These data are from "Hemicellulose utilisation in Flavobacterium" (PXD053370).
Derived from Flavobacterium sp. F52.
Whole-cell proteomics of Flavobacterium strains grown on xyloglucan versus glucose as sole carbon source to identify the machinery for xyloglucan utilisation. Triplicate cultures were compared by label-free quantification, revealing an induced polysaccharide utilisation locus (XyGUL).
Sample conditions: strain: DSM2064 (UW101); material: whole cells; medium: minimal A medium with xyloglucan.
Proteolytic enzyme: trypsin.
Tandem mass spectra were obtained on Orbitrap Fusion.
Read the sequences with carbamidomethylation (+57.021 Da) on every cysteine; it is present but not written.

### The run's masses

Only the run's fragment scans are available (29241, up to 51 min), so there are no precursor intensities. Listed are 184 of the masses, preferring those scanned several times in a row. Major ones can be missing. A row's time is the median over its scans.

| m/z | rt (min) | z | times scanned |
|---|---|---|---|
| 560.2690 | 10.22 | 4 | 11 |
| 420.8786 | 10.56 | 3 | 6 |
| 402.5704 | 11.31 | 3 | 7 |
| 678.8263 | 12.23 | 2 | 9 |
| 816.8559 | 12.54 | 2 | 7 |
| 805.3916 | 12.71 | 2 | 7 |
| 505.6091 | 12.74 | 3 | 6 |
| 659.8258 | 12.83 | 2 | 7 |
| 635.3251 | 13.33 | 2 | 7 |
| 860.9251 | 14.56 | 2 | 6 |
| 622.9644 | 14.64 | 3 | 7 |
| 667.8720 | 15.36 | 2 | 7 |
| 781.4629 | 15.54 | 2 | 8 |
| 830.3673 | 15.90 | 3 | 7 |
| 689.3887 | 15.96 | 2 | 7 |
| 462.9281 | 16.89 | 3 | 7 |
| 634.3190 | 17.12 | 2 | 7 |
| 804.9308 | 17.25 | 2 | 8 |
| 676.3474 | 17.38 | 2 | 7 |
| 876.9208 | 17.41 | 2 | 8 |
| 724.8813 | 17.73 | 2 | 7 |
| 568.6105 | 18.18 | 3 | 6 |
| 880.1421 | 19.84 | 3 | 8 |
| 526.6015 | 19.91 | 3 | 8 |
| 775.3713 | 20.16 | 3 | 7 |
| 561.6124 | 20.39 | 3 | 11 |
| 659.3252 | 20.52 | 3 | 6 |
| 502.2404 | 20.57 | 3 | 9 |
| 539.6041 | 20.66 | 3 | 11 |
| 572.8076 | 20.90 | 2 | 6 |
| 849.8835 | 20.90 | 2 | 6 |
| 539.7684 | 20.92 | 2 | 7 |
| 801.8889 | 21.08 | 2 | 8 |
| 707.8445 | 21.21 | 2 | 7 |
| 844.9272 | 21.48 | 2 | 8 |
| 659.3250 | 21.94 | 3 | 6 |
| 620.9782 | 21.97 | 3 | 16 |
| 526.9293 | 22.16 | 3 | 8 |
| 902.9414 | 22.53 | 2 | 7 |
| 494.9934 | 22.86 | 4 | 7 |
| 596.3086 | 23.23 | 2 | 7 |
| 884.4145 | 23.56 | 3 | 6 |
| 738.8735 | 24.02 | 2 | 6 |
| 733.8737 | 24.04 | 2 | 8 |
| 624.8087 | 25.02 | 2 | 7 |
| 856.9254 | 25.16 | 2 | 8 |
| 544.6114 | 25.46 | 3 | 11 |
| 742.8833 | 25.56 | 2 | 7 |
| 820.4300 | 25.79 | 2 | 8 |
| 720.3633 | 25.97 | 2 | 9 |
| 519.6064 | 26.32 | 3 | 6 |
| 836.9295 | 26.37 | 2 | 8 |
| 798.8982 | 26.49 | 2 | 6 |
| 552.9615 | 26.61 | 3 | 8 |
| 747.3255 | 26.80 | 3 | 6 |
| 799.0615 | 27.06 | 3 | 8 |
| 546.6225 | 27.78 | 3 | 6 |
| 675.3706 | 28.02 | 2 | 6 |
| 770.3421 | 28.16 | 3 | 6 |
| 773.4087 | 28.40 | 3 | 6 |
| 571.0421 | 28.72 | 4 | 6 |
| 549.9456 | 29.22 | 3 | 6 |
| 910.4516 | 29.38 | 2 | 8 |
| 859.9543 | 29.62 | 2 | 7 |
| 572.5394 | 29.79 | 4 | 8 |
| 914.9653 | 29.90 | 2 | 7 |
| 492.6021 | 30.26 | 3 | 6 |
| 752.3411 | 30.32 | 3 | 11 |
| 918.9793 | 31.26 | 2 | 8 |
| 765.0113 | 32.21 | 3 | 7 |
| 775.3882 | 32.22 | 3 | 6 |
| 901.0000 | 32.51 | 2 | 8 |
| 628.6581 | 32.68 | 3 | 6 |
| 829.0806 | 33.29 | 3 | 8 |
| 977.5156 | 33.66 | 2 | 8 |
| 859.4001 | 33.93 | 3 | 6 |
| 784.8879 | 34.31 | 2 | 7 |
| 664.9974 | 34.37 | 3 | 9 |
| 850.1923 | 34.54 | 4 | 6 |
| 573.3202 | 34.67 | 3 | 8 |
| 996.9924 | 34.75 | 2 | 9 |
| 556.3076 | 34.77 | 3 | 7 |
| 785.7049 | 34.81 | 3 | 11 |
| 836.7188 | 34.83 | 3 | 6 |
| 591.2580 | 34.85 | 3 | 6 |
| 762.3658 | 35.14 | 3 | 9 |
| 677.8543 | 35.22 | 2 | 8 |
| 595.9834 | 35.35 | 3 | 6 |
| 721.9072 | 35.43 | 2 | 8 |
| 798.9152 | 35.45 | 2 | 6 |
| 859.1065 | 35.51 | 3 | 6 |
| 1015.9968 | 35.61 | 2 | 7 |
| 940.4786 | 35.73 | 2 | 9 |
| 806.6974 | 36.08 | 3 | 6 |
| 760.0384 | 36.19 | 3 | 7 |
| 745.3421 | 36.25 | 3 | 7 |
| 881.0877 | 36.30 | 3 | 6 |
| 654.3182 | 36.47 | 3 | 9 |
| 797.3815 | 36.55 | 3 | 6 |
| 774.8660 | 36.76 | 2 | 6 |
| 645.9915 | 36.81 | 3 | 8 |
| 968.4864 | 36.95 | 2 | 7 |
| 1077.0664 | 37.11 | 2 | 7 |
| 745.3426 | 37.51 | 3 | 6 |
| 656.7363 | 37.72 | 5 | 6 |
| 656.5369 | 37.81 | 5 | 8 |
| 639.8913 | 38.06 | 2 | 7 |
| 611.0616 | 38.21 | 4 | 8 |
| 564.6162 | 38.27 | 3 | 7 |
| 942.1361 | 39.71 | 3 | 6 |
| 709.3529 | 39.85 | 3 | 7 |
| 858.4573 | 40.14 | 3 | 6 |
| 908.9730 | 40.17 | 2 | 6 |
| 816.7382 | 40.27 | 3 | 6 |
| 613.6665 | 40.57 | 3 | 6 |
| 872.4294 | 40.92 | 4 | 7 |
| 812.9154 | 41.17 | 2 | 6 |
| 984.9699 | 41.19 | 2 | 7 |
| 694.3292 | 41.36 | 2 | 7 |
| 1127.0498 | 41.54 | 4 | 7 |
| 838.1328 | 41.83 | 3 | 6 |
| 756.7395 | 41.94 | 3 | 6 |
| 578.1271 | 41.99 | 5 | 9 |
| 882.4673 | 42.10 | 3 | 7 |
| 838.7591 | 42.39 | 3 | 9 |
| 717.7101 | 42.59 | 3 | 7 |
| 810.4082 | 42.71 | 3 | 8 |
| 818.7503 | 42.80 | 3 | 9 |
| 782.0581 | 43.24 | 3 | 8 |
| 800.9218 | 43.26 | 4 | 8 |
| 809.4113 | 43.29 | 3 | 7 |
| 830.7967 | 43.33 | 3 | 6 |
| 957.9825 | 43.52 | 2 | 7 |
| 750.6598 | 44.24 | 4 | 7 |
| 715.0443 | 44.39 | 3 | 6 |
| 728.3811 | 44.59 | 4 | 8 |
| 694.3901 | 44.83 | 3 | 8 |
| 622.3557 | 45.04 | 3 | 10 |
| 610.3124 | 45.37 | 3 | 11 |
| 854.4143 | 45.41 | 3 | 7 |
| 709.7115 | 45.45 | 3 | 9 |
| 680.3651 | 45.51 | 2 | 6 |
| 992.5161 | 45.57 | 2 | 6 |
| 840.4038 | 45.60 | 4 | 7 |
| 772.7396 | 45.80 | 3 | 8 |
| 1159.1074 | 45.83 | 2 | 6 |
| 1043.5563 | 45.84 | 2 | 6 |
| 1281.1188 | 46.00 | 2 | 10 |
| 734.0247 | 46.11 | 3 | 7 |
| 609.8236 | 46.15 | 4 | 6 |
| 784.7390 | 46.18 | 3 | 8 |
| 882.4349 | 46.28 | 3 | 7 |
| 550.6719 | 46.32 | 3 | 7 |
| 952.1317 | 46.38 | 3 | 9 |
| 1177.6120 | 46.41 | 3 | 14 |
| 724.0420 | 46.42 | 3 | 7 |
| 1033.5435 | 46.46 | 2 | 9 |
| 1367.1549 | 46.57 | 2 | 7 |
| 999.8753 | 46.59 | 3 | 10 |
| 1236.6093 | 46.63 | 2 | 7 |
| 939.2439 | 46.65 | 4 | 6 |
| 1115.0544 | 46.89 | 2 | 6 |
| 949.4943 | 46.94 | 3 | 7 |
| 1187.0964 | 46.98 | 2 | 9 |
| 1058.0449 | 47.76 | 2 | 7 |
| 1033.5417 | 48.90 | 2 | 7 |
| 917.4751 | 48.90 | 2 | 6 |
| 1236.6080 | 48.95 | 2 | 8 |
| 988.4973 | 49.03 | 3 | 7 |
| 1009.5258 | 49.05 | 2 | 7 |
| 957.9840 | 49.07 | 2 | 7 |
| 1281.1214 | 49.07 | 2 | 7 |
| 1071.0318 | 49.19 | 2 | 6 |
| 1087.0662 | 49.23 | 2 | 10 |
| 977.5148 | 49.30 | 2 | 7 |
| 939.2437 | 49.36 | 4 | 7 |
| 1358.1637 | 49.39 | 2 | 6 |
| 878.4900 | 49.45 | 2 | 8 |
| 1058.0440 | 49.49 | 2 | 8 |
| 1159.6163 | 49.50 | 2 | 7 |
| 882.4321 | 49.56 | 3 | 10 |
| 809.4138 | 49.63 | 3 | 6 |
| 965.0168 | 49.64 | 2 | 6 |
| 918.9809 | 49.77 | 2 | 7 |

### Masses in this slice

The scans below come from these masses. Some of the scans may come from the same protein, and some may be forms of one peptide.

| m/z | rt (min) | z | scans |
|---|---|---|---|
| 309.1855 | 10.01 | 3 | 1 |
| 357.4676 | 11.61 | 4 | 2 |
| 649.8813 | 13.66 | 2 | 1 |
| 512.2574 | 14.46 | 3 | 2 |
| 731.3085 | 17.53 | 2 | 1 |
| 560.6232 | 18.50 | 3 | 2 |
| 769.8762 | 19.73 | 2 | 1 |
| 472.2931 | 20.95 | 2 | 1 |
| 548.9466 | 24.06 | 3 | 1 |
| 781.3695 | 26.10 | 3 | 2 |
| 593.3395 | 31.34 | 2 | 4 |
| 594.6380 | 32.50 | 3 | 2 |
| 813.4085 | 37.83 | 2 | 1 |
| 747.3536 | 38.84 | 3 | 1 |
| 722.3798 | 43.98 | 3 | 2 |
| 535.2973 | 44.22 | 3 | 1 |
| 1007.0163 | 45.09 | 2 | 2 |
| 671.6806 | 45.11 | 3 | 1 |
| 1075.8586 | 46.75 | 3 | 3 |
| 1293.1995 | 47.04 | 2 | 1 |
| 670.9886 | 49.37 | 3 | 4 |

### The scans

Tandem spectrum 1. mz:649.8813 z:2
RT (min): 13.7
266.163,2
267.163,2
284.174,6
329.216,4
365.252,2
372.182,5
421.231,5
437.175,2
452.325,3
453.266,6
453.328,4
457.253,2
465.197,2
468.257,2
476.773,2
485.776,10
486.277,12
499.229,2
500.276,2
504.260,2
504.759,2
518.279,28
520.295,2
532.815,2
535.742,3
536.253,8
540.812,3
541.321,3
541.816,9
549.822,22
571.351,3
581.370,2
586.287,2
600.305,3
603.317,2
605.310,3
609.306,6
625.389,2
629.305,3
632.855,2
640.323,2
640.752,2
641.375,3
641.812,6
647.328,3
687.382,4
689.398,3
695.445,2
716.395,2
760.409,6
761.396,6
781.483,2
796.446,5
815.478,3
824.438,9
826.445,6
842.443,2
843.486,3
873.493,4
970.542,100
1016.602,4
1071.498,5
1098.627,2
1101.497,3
Identified fragments: {"284.174": "y2", "421.231": "y3", "518.279": "y4", "647.328": "y5", "760.409": "y6", "873.493": "y7", "970.542": "y8", "485.776": "y8^2+", "1098.627": "y9", "549.822": "y9^2+", "329.216": "b3", "781.483": "b7", "266.163": "y2-H2O", "500.276": "y4-H2O", "629.305": "y5-H2O", "476.773": "y8-H2O^2+", "540.812": "y9-H2O^2+", "541.321": "y9-NH3^2+", "641.375": "parent-NH3^2+", "452.325": "LKPL internal", "687.382": "PLLEPH internal"}
ID: SLKPLLEPHHK (high, 99%)
From: Shikimate dehydrogenase (aroE, A0AAC9D067, Flavobacterium anhuiense)

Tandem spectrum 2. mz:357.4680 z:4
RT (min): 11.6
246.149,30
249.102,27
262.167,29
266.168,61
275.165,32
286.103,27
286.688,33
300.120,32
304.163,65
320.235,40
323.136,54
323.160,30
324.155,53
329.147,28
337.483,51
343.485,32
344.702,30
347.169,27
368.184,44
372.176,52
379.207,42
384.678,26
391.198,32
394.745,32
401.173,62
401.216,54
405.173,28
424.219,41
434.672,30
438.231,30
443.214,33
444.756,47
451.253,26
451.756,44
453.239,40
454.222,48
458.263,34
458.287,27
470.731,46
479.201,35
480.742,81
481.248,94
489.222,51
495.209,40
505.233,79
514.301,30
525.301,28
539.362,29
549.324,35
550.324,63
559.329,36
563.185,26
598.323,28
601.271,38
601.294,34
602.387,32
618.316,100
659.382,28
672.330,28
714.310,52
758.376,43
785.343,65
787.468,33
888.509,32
Identified fragments: {"549.324": "y4", "275.165": "y4^2+", "888.509": "y7", "444.756": "y7^2+", "539.362": "b5", "379.207": "y6-H2O^2+"}
ID: SLKPLLEPHHKK (low, 60%) or none of these (low, 40%)
From: Shikimate dehydrogenase (aroE, A0AAC9D067, Flavobacterium anhuiense), if the peptide is right

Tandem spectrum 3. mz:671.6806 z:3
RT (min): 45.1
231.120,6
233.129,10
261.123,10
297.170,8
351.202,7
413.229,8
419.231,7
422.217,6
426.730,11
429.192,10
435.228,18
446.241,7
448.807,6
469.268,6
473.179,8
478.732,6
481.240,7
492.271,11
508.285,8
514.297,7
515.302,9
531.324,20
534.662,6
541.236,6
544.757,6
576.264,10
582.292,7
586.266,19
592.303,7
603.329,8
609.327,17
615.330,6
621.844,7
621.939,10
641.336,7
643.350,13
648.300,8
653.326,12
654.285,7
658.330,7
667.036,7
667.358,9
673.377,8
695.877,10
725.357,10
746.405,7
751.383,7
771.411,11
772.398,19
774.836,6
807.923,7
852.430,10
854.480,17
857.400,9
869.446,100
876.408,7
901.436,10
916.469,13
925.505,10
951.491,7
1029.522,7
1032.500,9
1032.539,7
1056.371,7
Identified fragments: {"508.285": "y4", "609.327": "y5", "772.398": "y6", "869.446": "y7", "435.228": "y7^2+", "446.241": "b5", "916.469": "b9", "592.303": "y5-NH3", "852.430": "y7-NH3"}
ID: GVAFALDELDIPYTFVSR (fairly high, 90%)
From: Shikimate dehydrogenase (aroE, A0AAC9D067, Flavobacterium anhuiense)

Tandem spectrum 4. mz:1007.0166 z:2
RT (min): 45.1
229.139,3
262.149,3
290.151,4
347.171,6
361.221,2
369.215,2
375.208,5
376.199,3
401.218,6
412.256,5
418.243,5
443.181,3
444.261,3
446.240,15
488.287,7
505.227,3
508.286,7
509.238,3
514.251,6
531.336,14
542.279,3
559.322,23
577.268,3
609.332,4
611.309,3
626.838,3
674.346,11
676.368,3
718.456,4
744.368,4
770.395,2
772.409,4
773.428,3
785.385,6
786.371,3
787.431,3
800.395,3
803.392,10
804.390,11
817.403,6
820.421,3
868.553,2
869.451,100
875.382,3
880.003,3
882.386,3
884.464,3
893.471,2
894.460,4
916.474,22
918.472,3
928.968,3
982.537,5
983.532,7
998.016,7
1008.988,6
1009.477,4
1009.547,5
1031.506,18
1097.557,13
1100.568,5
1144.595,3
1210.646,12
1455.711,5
The same neutral mass as scan 3, in a different charge state and at about the same time. The peaks in common include scan 3's b5, b9, y4, y5, y6 and y7.
Identified fragments: {"262.149": "y2", "361.221": "y3", "508.286": "y4", "609.332": "y5", "772.409": "y6", "869.451": "y7", "982.537": "y8", "1097.557": "y9", "1210.646": "y10", "893.471": "y15^2+", "928.968": "y16^2+", "375.208": "b4", "446.240": "b5", "559.322": "b6", "674.346": "b7", "803.392": "b8", "916.474": "b9", "1031.506": "b10", "1144.595": "b11", "884.464": "y15-H2O^2+", "785.385": "b8-H2O", "418.243": "a5", "998.016": "parent-H2O^2+", "290.151": "AFA internal", "509.238": "PYTF internal", "804.390": "b8 isotope"}
ID: GVAFALDELDIPYTFVSR (high, 99%)
From: Shikimate dehydrogenase (aroE, A0AAC9D067, Flavobacterium anhuiense)

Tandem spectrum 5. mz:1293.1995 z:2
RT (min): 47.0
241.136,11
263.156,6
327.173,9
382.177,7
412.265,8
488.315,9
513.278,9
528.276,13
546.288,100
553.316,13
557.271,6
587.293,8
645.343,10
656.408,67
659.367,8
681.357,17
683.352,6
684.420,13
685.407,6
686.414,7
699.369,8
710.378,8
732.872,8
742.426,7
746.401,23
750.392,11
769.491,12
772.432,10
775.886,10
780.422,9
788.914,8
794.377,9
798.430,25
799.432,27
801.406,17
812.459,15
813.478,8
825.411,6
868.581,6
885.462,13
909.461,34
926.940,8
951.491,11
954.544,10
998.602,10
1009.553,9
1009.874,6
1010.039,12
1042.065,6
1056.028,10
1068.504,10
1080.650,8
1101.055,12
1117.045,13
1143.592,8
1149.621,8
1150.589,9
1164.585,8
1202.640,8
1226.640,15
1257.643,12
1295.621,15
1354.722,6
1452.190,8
Identified fragments: {"488.315": "y4", "656.408": "y6", "769.491": "y7", "951.491": "y18^2+", "684.420": "b6", "812.459": "b8", "1143.592": "b11", "1257.643": "b12", "1354.722": "b13", "553.316": "b5-H2O"}
ID: GWITLIGATTENPSFEVIPALLSR (fairly high, 90%)

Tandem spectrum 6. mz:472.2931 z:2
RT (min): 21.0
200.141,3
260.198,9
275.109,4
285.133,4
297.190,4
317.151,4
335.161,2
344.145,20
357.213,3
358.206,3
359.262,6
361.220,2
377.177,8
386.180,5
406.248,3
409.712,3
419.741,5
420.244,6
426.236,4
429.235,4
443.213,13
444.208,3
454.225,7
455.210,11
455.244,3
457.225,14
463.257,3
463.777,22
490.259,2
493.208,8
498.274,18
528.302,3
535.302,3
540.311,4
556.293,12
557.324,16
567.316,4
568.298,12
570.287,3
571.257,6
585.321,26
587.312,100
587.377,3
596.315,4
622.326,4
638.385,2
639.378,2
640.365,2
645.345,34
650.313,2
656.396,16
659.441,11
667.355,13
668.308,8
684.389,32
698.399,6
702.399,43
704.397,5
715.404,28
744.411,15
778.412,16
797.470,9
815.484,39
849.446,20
Identified fragments: {"260.198": "y2", "359.262": "y3", "587.377": "y5", "702.399": "y6", "815.484": "y7", "357.213": "b3", "585.321": "b5", "684.389": "b6", "797.470": "b7", "454.225": "b4-H2O", "455.210": "b4-NH3", "567.316": "b5-H2O", "568.298": "b5-NH3", "667.355": "b6-NH3", "557.324": "a5", "656.396": "a6", "463.777": "parent-NH3^2+", "344.145": "LDD internal", "443.213": "DDIV internal", "457.225": "LDDI internal"}
ID: KLDDIVIK (fairly high, 85%) or none of these (very low, 15%)

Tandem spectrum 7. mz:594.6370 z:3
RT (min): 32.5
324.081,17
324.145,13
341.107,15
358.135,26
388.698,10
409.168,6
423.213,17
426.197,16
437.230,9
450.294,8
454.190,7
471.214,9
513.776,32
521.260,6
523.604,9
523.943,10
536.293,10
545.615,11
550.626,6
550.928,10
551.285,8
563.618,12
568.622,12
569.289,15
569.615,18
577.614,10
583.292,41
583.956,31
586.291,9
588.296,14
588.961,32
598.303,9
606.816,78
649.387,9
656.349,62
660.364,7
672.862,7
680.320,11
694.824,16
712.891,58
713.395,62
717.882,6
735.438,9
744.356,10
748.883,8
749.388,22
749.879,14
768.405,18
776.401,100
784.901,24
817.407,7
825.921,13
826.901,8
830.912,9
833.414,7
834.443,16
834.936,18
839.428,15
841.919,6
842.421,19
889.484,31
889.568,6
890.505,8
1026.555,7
Identified fragments: {"776.401": "y6", "889.484": "y7", "1026.555": "y8", "513.776": "y8^2+", "606.816": "y9^2+", "656.349": "y10^2+", "712.891": "y11^2+", "834.443": "y13^2+", "358.135": "b3", "471.214": "b4", "598.303": "y9-NH3^2+", "768.405": "y12-H2O^2+", "825.921": "y13-NH3^2+", "341.107": "b3-NH3", "454.190": "b4-NH3", "588.961": "parent-NH3^3+", "324.145": "WH internal", "423.213": "VWH internal", "437.230": "WHL internal", "536.293": "LVWH internal", "713.395": "y11^2+ isotope"}
ID: NNELVWHLPNDFKR (high, 99%)
From: Dihydrofolate reductase (dfrA, A0AAC9GHA6, Flavobacterium anhuiense)

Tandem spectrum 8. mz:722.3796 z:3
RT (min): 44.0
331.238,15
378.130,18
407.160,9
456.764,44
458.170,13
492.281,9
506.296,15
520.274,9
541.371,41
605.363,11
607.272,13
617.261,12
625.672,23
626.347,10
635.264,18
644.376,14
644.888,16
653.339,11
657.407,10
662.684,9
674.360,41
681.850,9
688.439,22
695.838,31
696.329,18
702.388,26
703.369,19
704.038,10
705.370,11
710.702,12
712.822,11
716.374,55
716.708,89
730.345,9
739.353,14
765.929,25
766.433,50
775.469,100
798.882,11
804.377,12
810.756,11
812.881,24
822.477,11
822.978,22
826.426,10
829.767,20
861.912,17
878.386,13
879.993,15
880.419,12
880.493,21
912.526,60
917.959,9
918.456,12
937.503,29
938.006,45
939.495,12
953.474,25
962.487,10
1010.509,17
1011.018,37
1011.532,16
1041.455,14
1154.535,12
Identified fragments: {"331.238": "y3", "541.371": "y5", "688.439": "y6", "775.469": "y7", "912.526": "y8", "456.764": "y8^2+", "506.296": "y9^2+", "644.376": "y11^2+", "765.929": "y13^2+", "822.477": "y14^2+", "879.993": "y15^2+", "937.503": "y16^2+", "674.360": "y17^3+", "703.369": "y18^3+", "407.160": "b4", "635.264": "b6", "878.386": "b8", "1041.455": "b9", "1154.535": "b10", "695.838": "b12^2+", "739.353": "b13^2+", "812.881": "b14^2+", "917.959": "b16^2+", "953.474": "b17^2+", "617.261": "b6-H2O", "730.345": "b13-H2O^2+", "804.377": "b14-NH3^2+", "607.272": "a6", "716.374": "parent-H2O^3+", "716.708": "parent-NH3^3+", "378.130": "FDD internal", "520.274": "IKDY internal", "880.493": "y15^2+ isotope", "918.456": "b16^2+ isotope", "938.006": "y16^2+ isotope"}
ID: GSFDDIKDYLVHSFPLALK (high, 99%)

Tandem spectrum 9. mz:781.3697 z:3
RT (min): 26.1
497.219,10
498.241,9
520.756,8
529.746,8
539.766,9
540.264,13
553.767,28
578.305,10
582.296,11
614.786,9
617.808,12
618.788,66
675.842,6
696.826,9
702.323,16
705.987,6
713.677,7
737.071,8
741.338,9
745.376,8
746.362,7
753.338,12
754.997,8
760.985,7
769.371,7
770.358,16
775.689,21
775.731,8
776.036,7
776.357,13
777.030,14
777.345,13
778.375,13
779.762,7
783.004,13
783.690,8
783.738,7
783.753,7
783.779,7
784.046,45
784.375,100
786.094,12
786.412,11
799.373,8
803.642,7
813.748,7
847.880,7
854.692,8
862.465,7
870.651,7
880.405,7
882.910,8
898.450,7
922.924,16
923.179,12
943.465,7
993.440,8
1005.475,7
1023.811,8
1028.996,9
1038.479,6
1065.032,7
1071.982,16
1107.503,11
Identified fragments: {"578.305": "y5", "1038.479": "y10", "618.788": "y12^2+", "1071.982": "y20^2+", "1107.503": "y21^2+", "993.440": "b9", "497.219": "b9^2+", "553.767": "b10^2+", "882.910": "b17^2+", "775.689": "parent-NH3^3+"}
ID: KASAGYYDHLPTSGNMAGQAFR (fairly high, 90%)

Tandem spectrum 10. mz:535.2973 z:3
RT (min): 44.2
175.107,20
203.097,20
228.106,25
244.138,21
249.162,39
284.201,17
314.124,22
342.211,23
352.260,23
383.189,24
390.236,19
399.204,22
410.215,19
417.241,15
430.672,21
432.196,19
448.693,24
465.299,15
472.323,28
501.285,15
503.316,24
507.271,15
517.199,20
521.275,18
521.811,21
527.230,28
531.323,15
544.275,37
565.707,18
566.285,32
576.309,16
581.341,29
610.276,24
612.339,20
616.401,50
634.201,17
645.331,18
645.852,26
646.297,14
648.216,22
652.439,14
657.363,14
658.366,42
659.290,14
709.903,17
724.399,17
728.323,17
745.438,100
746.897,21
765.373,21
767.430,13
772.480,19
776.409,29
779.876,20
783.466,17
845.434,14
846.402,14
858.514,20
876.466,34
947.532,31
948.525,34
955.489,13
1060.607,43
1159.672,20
Identified fragments: {"390.236": "y3", "503.316": "y4", "616.401": "y5", "745.438": "y6", "947.532": "y8", "1060.607": "y9", "1159.672": "y10", "645.852": "y11^2+", "544.275": "b5", "657.363": "b6", "521.811": "y9-H2O^2+"}
ID: IEAMVLAMELLDKK (high, 99%)

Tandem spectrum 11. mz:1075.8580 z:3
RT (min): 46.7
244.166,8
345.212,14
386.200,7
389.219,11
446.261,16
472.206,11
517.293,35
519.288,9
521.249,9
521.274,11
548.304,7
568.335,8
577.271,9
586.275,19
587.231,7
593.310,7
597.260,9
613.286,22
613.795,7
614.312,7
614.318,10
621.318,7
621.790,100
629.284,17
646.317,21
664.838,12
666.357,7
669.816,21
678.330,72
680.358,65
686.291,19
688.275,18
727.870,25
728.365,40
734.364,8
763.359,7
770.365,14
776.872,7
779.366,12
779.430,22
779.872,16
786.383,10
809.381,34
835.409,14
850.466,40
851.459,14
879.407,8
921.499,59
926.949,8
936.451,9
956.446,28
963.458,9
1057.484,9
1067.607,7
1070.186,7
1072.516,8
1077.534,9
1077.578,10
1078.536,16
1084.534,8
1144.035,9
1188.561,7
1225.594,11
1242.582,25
Identified fragments: {"244.166": "y2", "345.212": "y3", "446.261": "y4", "517.293": "y5", "680.358": "y6", "779.430": "y7", "850.466": "y8", "921.499": "y9", "593.310": "y11^2+", "779.366": "y14^2+", "389.219": "b3", "646.317": "b5", "809.381": "b6", "956.446": "b7", "1057.484": "b8", "1242.582": "b10", "770.365": "y14-H2O^2+", "926.949": "y17-H2O^2+", "629.284": "b5-NH3", "1070.186": "parent-NH3^3+", "472.206": "DVQE internal", "779.872": "y14^2+ isotope"}
ID: QIFQEYFTNAIVDVQEDTYAAVYATTPK (high, 99%)

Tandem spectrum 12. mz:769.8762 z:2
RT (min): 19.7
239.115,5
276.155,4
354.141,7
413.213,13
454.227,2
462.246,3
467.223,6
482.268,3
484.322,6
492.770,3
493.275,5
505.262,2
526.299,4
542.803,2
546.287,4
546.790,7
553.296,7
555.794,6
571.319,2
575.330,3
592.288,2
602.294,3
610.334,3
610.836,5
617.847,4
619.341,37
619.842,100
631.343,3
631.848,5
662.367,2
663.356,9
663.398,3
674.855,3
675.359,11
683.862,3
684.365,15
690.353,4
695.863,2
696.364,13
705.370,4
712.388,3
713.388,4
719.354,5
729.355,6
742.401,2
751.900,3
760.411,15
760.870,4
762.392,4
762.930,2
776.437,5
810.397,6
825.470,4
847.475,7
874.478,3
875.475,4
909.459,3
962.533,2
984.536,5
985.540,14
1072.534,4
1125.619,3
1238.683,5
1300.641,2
Identified fragments: {"505.262": "y4", "592.288": "y5", "810.397": "y7", "909.459": "y8", "1072.534": "y9", "1300.641": "y11", "719.354": "y12^2+", "239.115": "b2", "354.141": "b3", "467.223": "b4", "729.355": "b6", "760.870": "parent-H2O^2+"}
ID: THDIYVFASDDKK (fairly high, 90%)

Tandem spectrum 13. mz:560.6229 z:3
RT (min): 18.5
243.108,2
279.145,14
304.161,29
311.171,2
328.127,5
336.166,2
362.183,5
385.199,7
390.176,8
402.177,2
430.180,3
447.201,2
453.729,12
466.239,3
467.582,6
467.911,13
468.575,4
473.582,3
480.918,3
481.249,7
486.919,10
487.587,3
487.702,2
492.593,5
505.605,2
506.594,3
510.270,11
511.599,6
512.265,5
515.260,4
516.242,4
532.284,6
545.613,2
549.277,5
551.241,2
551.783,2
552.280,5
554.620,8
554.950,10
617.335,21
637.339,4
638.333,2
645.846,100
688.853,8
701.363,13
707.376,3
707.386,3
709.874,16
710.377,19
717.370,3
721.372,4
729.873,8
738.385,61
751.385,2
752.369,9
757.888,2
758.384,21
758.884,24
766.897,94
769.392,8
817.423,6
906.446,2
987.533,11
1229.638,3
Identified fragments: {"304.161": "y2", "516.242": "y4", "769.392": "y6", "385.199": "y6^2+", "906.446": "y7", "453.729": "y7^2+", "510.270": "y8^2+", "617.335": "y10^2+", "645.846": "y11^2+", "709.874": "y12^2+", "738.385": "y13^2+", "492.593": "y13^3+", "766.897": "y14^2+", "511.599": "y14^3+", "390.176": "b4", "447.201": "b5", "688.853": "b13^2+", "751.385": "y6-H2O", "752.369": "y6-NH3", "551.783": "y9-H2O^2+", "552.280": "y9-NH3^2+", "637.339": "y11-NH3^2+", "701.363": "y12-NH3^2+", "729.873": "y13-NH3^2+", "757.888": "y14-H2O^2+", "758.384": "y14-NH3^2+", "362.183": "a4", "554.620": "parent-H2O^3+", "554.950": "parent-NH3^3+", "243.108": "GGQ internal", "466.239": "PRPD internal", "710.377": "y12^2+ isotope", "758.884": "y14-NH3^2+ isotope"}
ID: FGGQGITIHPRPDER (high, 99%)
From: Pyridoxine 5'-phosphate synthase (pdxJ, A0AAC9CXT7, Flavobacterium anhuiense)

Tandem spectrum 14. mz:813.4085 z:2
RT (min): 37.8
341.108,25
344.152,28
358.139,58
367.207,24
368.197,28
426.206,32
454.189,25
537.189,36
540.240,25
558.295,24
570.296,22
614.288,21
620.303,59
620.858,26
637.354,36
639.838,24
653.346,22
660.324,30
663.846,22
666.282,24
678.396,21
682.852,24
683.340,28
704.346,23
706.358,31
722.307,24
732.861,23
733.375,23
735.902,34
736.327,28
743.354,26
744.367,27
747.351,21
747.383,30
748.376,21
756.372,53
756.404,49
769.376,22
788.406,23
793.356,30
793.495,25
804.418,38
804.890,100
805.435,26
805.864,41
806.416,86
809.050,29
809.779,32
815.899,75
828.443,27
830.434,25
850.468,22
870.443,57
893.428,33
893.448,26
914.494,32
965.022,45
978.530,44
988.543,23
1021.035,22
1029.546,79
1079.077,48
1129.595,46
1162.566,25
Identified fragments: {"620.303": "y5", "733.375": "y6", "870.443": "y7", "358.139": "b3", "570.296": "b5", "756.372": "b6", "893.428": "b7", "747.383": "y12-H2O^2+", "341.108": "b3-NH3", "454.189": "b4-NH3", "804.418": "parent-H2O^2+", "804.890": "parent-NH3^2+"}
ID: NNELVWHLPNDFK (fairly high, 90%)
From: Dihydrofolate reductase (dfrA, A0AAC9GHA6, Flavobacterium anhuiense)

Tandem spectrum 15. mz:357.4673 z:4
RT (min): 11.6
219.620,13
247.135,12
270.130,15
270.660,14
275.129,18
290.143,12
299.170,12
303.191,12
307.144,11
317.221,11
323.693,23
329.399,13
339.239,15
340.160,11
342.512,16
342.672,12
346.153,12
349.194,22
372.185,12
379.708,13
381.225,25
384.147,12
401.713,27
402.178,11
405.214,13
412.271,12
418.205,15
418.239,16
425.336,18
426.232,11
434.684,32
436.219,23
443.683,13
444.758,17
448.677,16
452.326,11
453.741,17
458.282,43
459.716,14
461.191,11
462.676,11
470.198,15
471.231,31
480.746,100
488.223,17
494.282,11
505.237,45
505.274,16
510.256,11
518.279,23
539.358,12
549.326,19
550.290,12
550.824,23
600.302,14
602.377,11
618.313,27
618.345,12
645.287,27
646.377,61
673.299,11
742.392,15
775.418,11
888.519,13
Compared with scan 1, the neutral mass is about 128.09 Da heavier. Shifted by that mass: scan 1's y2 to 412.271 (y3 here), y3 to 549.326 (y4 here), y4 to 646.377 (y5 here), y5 to 775.418 (y6 here), y6 to 888.519 (y7 here).
Identified fragments: {"412.271": "y3", "549.326": "y4", "646.377": "y5", "323.693": "y5^2+", "775.418": "y6", "888.519": "y7", "444.758": "y7^2+", "539.358": "b5", "379.708": "y6-NH3^2+"}
ID: SLKPLLEPHHKK (fairly high, 90%)
From: Shikimate dehydrogenase (aroE, A0AAC9D067, Flavobacterium anhuiense)

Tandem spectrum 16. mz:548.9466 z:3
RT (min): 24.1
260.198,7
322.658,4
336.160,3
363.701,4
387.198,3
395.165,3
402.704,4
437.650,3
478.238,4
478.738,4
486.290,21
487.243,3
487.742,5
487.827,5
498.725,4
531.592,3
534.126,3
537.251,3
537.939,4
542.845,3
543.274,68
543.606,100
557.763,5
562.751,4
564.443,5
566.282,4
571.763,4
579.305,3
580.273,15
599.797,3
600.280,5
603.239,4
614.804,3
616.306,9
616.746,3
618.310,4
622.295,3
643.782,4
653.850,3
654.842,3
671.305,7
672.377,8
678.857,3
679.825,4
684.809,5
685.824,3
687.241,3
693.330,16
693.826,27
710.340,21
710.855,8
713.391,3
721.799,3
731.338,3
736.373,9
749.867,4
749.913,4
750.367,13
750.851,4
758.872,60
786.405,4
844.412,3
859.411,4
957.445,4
Identified fragments: {"260.198": "y2", "486.290": "y4", "672.377": "y5", "786.405": "y6", "579.305": "y9^2+", "710.340": "y11^2+", "758.872": "y12^2+", "616.306": "b5", "731.338": "b6", "487.243": "b8^2+", "580.273": "b9^2+", "693.330": "b11^2+", "749.867": "b12^2+", "750.367": "y12-NH3^2+", "478.238": "b8-H2O^2+", "571.763": "b9-NH3^2+", "684.809": "b11-NH3^2+", "543.274": "parent-NH3^3+", "603.239": "PDFQD internal", "478.738": "b8-H2O^2+ isotope", "543.606": "parent-NH3^3+ isotope"}
ID: KPDFQDKNWPEIK (high, 99%)

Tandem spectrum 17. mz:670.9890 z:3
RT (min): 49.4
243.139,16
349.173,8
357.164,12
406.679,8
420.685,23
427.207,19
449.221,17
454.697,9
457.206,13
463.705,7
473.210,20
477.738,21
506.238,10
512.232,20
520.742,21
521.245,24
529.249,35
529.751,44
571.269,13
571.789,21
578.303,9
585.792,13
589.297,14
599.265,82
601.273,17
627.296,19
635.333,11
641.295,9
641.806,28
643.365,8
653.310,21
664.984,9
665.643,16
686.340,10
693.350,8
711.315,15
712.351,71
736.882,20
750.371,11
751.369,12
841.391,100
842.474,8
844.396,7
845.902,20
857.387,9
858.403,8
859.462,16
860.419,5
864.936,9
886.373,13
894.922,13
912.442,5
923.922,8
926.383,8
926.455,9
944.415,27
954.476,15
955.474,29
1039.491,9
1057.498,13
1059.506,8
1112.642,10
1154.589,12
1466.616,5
Identified fragments: {"349.173": "y3", "512.232": "y4", "599.265": "y5", "712.351": "y6", "841.391": "y7", "954.476": "y8", "477.738": "y8^2+", "1154.589": "y10", "641.295": "b5", "857.387": "b7", "944.415": "b8", "1057.498": "b9", "529.249": "b9^2+", "585.792": "b10^2+", "750.371": "b13^2+", "711.315": "b6-NH3", "463.705": "b8-H2O^2+", "1039.491": "b9-H2O", "520.742": "b9-NH3^2+", "641.806": "b11-NH3^2+", "923.922": "b16-H2O^2+", "664.984": "parent-H2O^3+", "521.245": "b9-NH3^2+ isotope", "529.751": "b9^2+ isotope"}
ID: LHEFNSESILEISYSDK (high, 99%)

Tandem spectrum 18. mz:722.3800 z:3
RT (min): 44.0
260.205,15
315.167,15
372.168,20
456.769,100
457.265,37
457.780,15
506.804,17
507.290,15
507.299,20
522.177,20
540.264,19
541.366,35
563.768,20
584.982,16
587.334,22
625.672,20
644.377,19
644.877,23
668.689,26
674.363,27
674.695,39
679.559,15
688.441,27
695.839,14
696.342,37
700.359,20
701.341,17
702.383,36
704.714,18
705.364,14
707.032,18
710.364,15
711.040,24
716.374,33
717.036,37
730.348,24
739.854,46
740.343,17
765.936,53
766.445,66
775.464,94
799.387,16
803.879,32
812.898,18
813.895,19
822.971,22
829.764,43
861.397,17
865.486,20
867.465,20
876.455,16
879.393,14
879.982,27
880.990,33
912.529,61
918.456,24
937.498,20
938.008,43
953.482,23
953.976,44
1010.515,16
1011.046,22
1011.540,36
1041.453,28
The same precursor as scan 8 and at about the same time. Shared peaks include that scan's y7, y8, y8^2+, y11^2+, y13^2+, y15^2+, y16^2+ and y17^3+.
Identified fragments: {"541.366": "y5", "688.441": "y6", "775.464": "y7", "912.529": "y8", "456.769": "y8^2+", "644.377": "y11^2+", "765.936": "y13^2+", "879.982": "y15^2+", "937.498": "y16^2+", "1011.046": "y17^2+", "674.363": "y17^3+", "522.177": "b5", "1041.453": "b9", "695.839": "b12^2+", "812.898": "b14^2+", "861.397": "b15^2+", "953.482": "b17^2+", "730.348": "b13-H2O^2+", "803.879": "b14-H2O^2+", "716.374": "parent-H2O^3+", "372.168": "HSF internal", "644.877": "y11^2+ isotope", "674.695": "y17^3+ isotope", "953.976": "b17^2+ isotope", "1011.540": "y17^2+ isotope"}
ID: GSFDDIKDYLVHSFPLALK (high, 99%)

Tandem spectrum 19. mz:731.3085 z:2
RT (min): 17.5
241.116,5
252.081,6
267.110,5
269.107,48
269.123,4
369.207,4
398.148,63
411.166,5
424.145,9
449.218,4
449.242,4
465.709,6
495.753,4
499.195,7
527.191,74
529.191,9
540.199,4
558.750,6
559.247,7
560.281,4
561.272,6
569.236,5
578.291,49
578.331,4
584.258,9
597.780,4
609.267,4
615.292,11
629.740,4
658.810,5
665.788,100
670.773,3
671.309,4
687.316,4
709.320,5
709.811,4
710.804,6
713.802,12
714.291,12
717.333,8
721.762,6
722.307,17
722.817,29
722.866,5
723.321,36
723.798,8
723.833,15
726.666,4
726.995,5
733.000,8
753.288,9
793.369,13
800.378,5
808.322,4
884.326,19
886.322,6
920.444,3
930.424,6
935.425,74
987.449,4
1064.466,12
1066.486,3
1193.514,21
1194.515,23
Identified fragments: {"578.291": "y5", "935.425": "y8", "1064.466": "y9", "1193.514": "y10", "665.788": "y11^2+", "269.107": "b2", "398.148": "b3", "527.191": "b4", "753.288": "b6", "884.326": "b7", "629.740": "b10^2+", "499.195": "a4", "722.307": "parent-H2O^2+", "267.110": "HE internal", "569.236": "PEMPN internal", "1194.515": "y10 isotope"}
ID: MHEEPEMPNYGK (high, 99%)
From: Methionine aminopeptidase (map, A0ABY0M3M3, Flavobacterium anhuiense)

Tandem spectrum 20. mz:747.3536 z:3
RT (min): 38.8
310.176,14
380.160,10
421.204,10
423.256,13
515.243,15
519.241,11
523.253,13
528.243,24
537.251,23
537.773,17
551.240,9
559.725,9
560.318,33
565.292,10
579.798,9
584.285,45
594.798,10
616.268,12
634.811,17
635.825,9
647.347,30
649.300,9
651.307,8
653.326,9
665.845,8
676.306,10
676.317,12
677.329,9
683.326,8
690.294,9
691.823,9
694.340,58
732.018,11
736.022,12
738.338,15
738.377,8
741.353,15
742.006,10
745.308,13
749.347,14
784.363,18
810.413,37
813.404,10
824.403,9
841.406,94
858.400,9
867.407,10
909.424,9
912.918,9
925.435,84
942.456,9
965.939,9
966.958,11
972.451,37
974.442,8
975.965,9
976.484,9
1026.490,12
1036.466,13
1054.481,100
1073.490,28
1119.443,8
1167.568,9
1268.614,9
Identified fragments: {"310.176": "y2", "423.256": "y3", "560.318": "y4", "647.347": "y5", "810.413": "y6", "925.435": "y7", "1054.481": "y8", "1167.568": "y9", "584.285": "y9^2+", "1268.614": "y10", "634.811": "y10^2+", "975.965": "y15^2+", "1026.490": "y16^2+", "565.292": "b5", "694.340": "b6", "841.406": "b7", "421.204": "b7^2+", "972.451": "b8", "1073.490": "b9", "537.251": "b9^2+", "965.939": "b16^2+", "1036.466": "y8-H2O", "691.823": "y11-NH3^2+", "966.958": "y15-H2O^2+", "676.317": "b6-H2O", "528.243": "b9-H2O^2+", "649.300": "b11-H2O^2+", "741.353": "parent-H2O^3+", "380.160": "FMT internal"}
ID: STTKFEFMTIEDYSHLYK (high, 99%)

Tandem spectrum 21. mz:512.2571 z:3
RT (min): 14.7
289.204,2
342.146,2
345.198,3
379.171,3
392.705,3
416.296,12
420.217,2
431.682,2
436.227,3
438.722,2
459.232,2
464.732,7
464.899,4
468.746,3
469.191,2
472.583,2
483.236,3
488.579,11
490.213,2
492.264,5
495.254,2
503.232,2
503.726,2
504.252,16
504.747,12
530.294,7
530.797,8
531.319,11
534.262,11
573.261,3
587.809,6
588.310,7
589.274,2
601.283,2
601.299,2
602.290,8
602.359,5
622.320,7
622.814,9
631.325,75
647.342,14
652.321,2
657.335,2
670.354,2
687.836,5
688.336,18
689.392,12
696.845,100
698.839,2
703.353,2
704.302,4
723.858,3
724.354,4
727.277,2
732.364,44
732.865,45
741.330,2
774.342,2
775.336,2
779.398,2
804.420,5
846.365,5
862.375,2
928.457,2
Identified fragments: {"416.296": "y3", "531.319": "y4", "602.359": "y5", "689.392": "y6", "345.198": "y6^2+", "804.420": "y7", "530.294": "y9^2+", "587.809": "y10^2+", "631.325": "y11^2+", "696.845": "y12^2+", "464.899": "y12^3+", "732.364": "y13^2+", "488.579": "y13^3+", "846.365": "b8", "622.320": "y11-H2O^2+", "622.814": "y11-NH3^2+", "687.836": "y12-H2O^2+", "688.336": "y12-NH3^2+", "723.858": "y13-NH3^2+", "530.797": "y9^2+ isotope", "588.310": "y10^2+ isotope", "724.354": "y13-NH3^2+ isotope", "732.865": "y13^2+ isotope"}
ID: AAMSDRVDSADKLR (high, 99%)

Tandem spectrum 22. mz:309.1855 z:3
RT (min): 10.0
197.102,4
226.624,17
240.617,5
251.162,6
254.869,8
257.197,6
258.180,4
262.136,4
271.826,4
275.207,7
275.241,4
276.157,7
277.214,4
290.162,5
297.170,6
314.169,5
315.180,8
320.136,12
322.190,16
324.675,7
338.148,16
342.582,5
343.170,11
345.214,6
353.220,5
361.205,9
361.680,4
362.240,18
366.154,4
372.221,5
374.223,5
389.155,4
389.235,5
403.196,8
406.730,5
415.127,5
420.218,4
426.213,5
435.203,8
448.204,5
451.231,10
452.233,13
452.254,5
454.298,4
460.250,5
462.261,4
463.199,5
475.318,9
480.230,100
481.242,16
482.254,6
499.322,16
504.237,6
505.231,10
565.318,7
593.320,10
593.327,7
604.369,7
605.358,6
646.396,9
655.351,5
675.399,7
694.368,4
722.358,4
Identified fragments: {"275.207": "y2", "362.240": "y3", "475.318": "y4", "604.369": "y5", "675.399": "y6", "406.730": "y7^2+", "322.190": "b3", "451.231": "b4", "257.197": "y2-H2O", "258.180": "y2-NH3", "345.214": "y3-NH3"}
ID: IHAELSKK (high, 99%)
From: Cytochrome c (BB050_00977, A0AAC9CYG3, Flavobacterium anhuiense)

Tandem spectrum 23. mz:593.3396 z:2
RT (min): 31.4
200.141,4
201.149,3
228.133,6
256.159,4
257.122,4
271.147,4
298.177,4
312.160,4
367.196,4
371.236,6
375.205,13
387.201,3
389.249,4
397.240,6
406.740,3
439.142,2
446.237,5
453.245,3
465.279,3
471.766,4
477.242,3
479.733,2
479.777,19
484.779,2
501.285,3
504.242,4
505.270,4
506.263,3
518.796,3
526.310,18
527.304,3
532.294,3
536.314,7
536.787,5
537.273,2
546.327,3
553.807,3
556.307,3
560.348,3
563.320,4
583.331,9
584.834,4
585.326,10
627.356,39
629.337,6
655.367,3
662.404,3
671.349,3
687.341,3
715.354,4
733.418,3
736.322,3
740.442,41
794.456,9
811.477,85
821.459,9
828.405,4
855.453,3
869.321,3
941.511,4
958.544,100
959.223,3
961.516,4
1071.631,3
Identified fragments: {"389.249": "y3", "526.310": "y4", "627.356": "y5", "740.442": "y6", "811.477": "y7", "958.544": "y8", "479.777": "y8^2+", "1071.631": "y9", "536.314": "y9^2+", "228.133": "b2", "375.205": "b3", "446.237": "b4", "371.236": "y3-H2O", "794.456": "y7-NH3", "397.240": "y7-H2O^2+", "941.511": "y8-NH3", "527.304": "y9-H2O^2+", "200.141": "a2", "584.834": "parent-NH3^2+", "453.245": "LTHT internal"}
ID: NIFALTHTLR (high, 99%)

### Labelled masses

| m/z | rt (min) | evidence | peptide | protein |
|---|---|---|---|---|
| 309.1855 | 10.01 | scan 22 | IHAELSKK | Cytochrome c (A0AAC9CYG3) |
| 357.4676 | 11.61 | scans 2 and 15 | SLKPLLEPHHKK | aroE |
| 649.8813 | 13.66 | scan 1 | SLKPLLEPHHK | aroE |
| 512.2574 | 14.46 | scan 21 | AAMSDRVDSADKLR | - |
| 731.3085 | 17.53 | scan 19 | MHEEPEMPNYGK | map |
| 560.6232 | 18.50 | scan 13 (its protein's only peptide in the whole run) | FGGQGITIHPRPDER | pdxJ (rests on one peptide) |
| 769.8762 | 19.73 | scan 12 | THDIYVFASDDKK | - |
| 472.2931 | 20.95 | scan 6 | KLDDIVIK | - |
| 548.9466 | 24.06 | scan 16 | KPDFQDKNWPEIK | - |
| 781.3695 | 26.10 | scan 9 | KASAGYYDHLPTSGNMAGQAFR | - |
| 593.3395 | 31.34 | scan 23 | NIFALTHTLR | - |
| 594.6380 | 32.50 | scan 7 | NNELVWHLPNDFKR | dfrA |
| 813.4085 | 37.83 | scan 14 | NNELVWHLPNDFK | dfrA |
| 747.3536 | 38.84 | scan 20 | STTKFEFMTIEDYSHLYK | - |
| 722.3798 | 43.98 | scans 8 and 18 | GSFDDIKDYLVHSFPLALK | - |
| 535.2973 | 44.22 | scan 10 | IEAMVLAMELLDKK | - |
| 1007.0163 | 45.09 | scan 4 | GVAFALDELDIPYTFVSR | aroE |
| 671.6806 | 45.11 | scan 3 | GVAFALDELDIPYTFVSR | aroE |
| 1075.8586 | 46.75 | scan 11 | QIFQEYFTNAIVDVQEDTYAAVYATTPK | - |
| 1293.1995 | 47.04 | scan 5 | GWITLIGATTENPSFEVIPALLSR | - |
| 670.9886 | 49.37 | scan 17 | LHEFNSESILEISYSDK | - |

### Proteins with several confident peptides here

- Scans 1, 3, 4 and 15: 3 peptides of Shikimate dehydrogenase (aroE, A0AAC9D067, Flavobacterium anhuiense). These scans cover residues 115-126 and 138-155 of its 250 residues. Scan 2 may belong here too.
- Scans 7 and 14: 2 peptides of Dihydrofolate reductase (dfrA, A0AAC9GHA6, Flavobacterium anhuiense). These scans cover residues 17-30 of its 160 residues.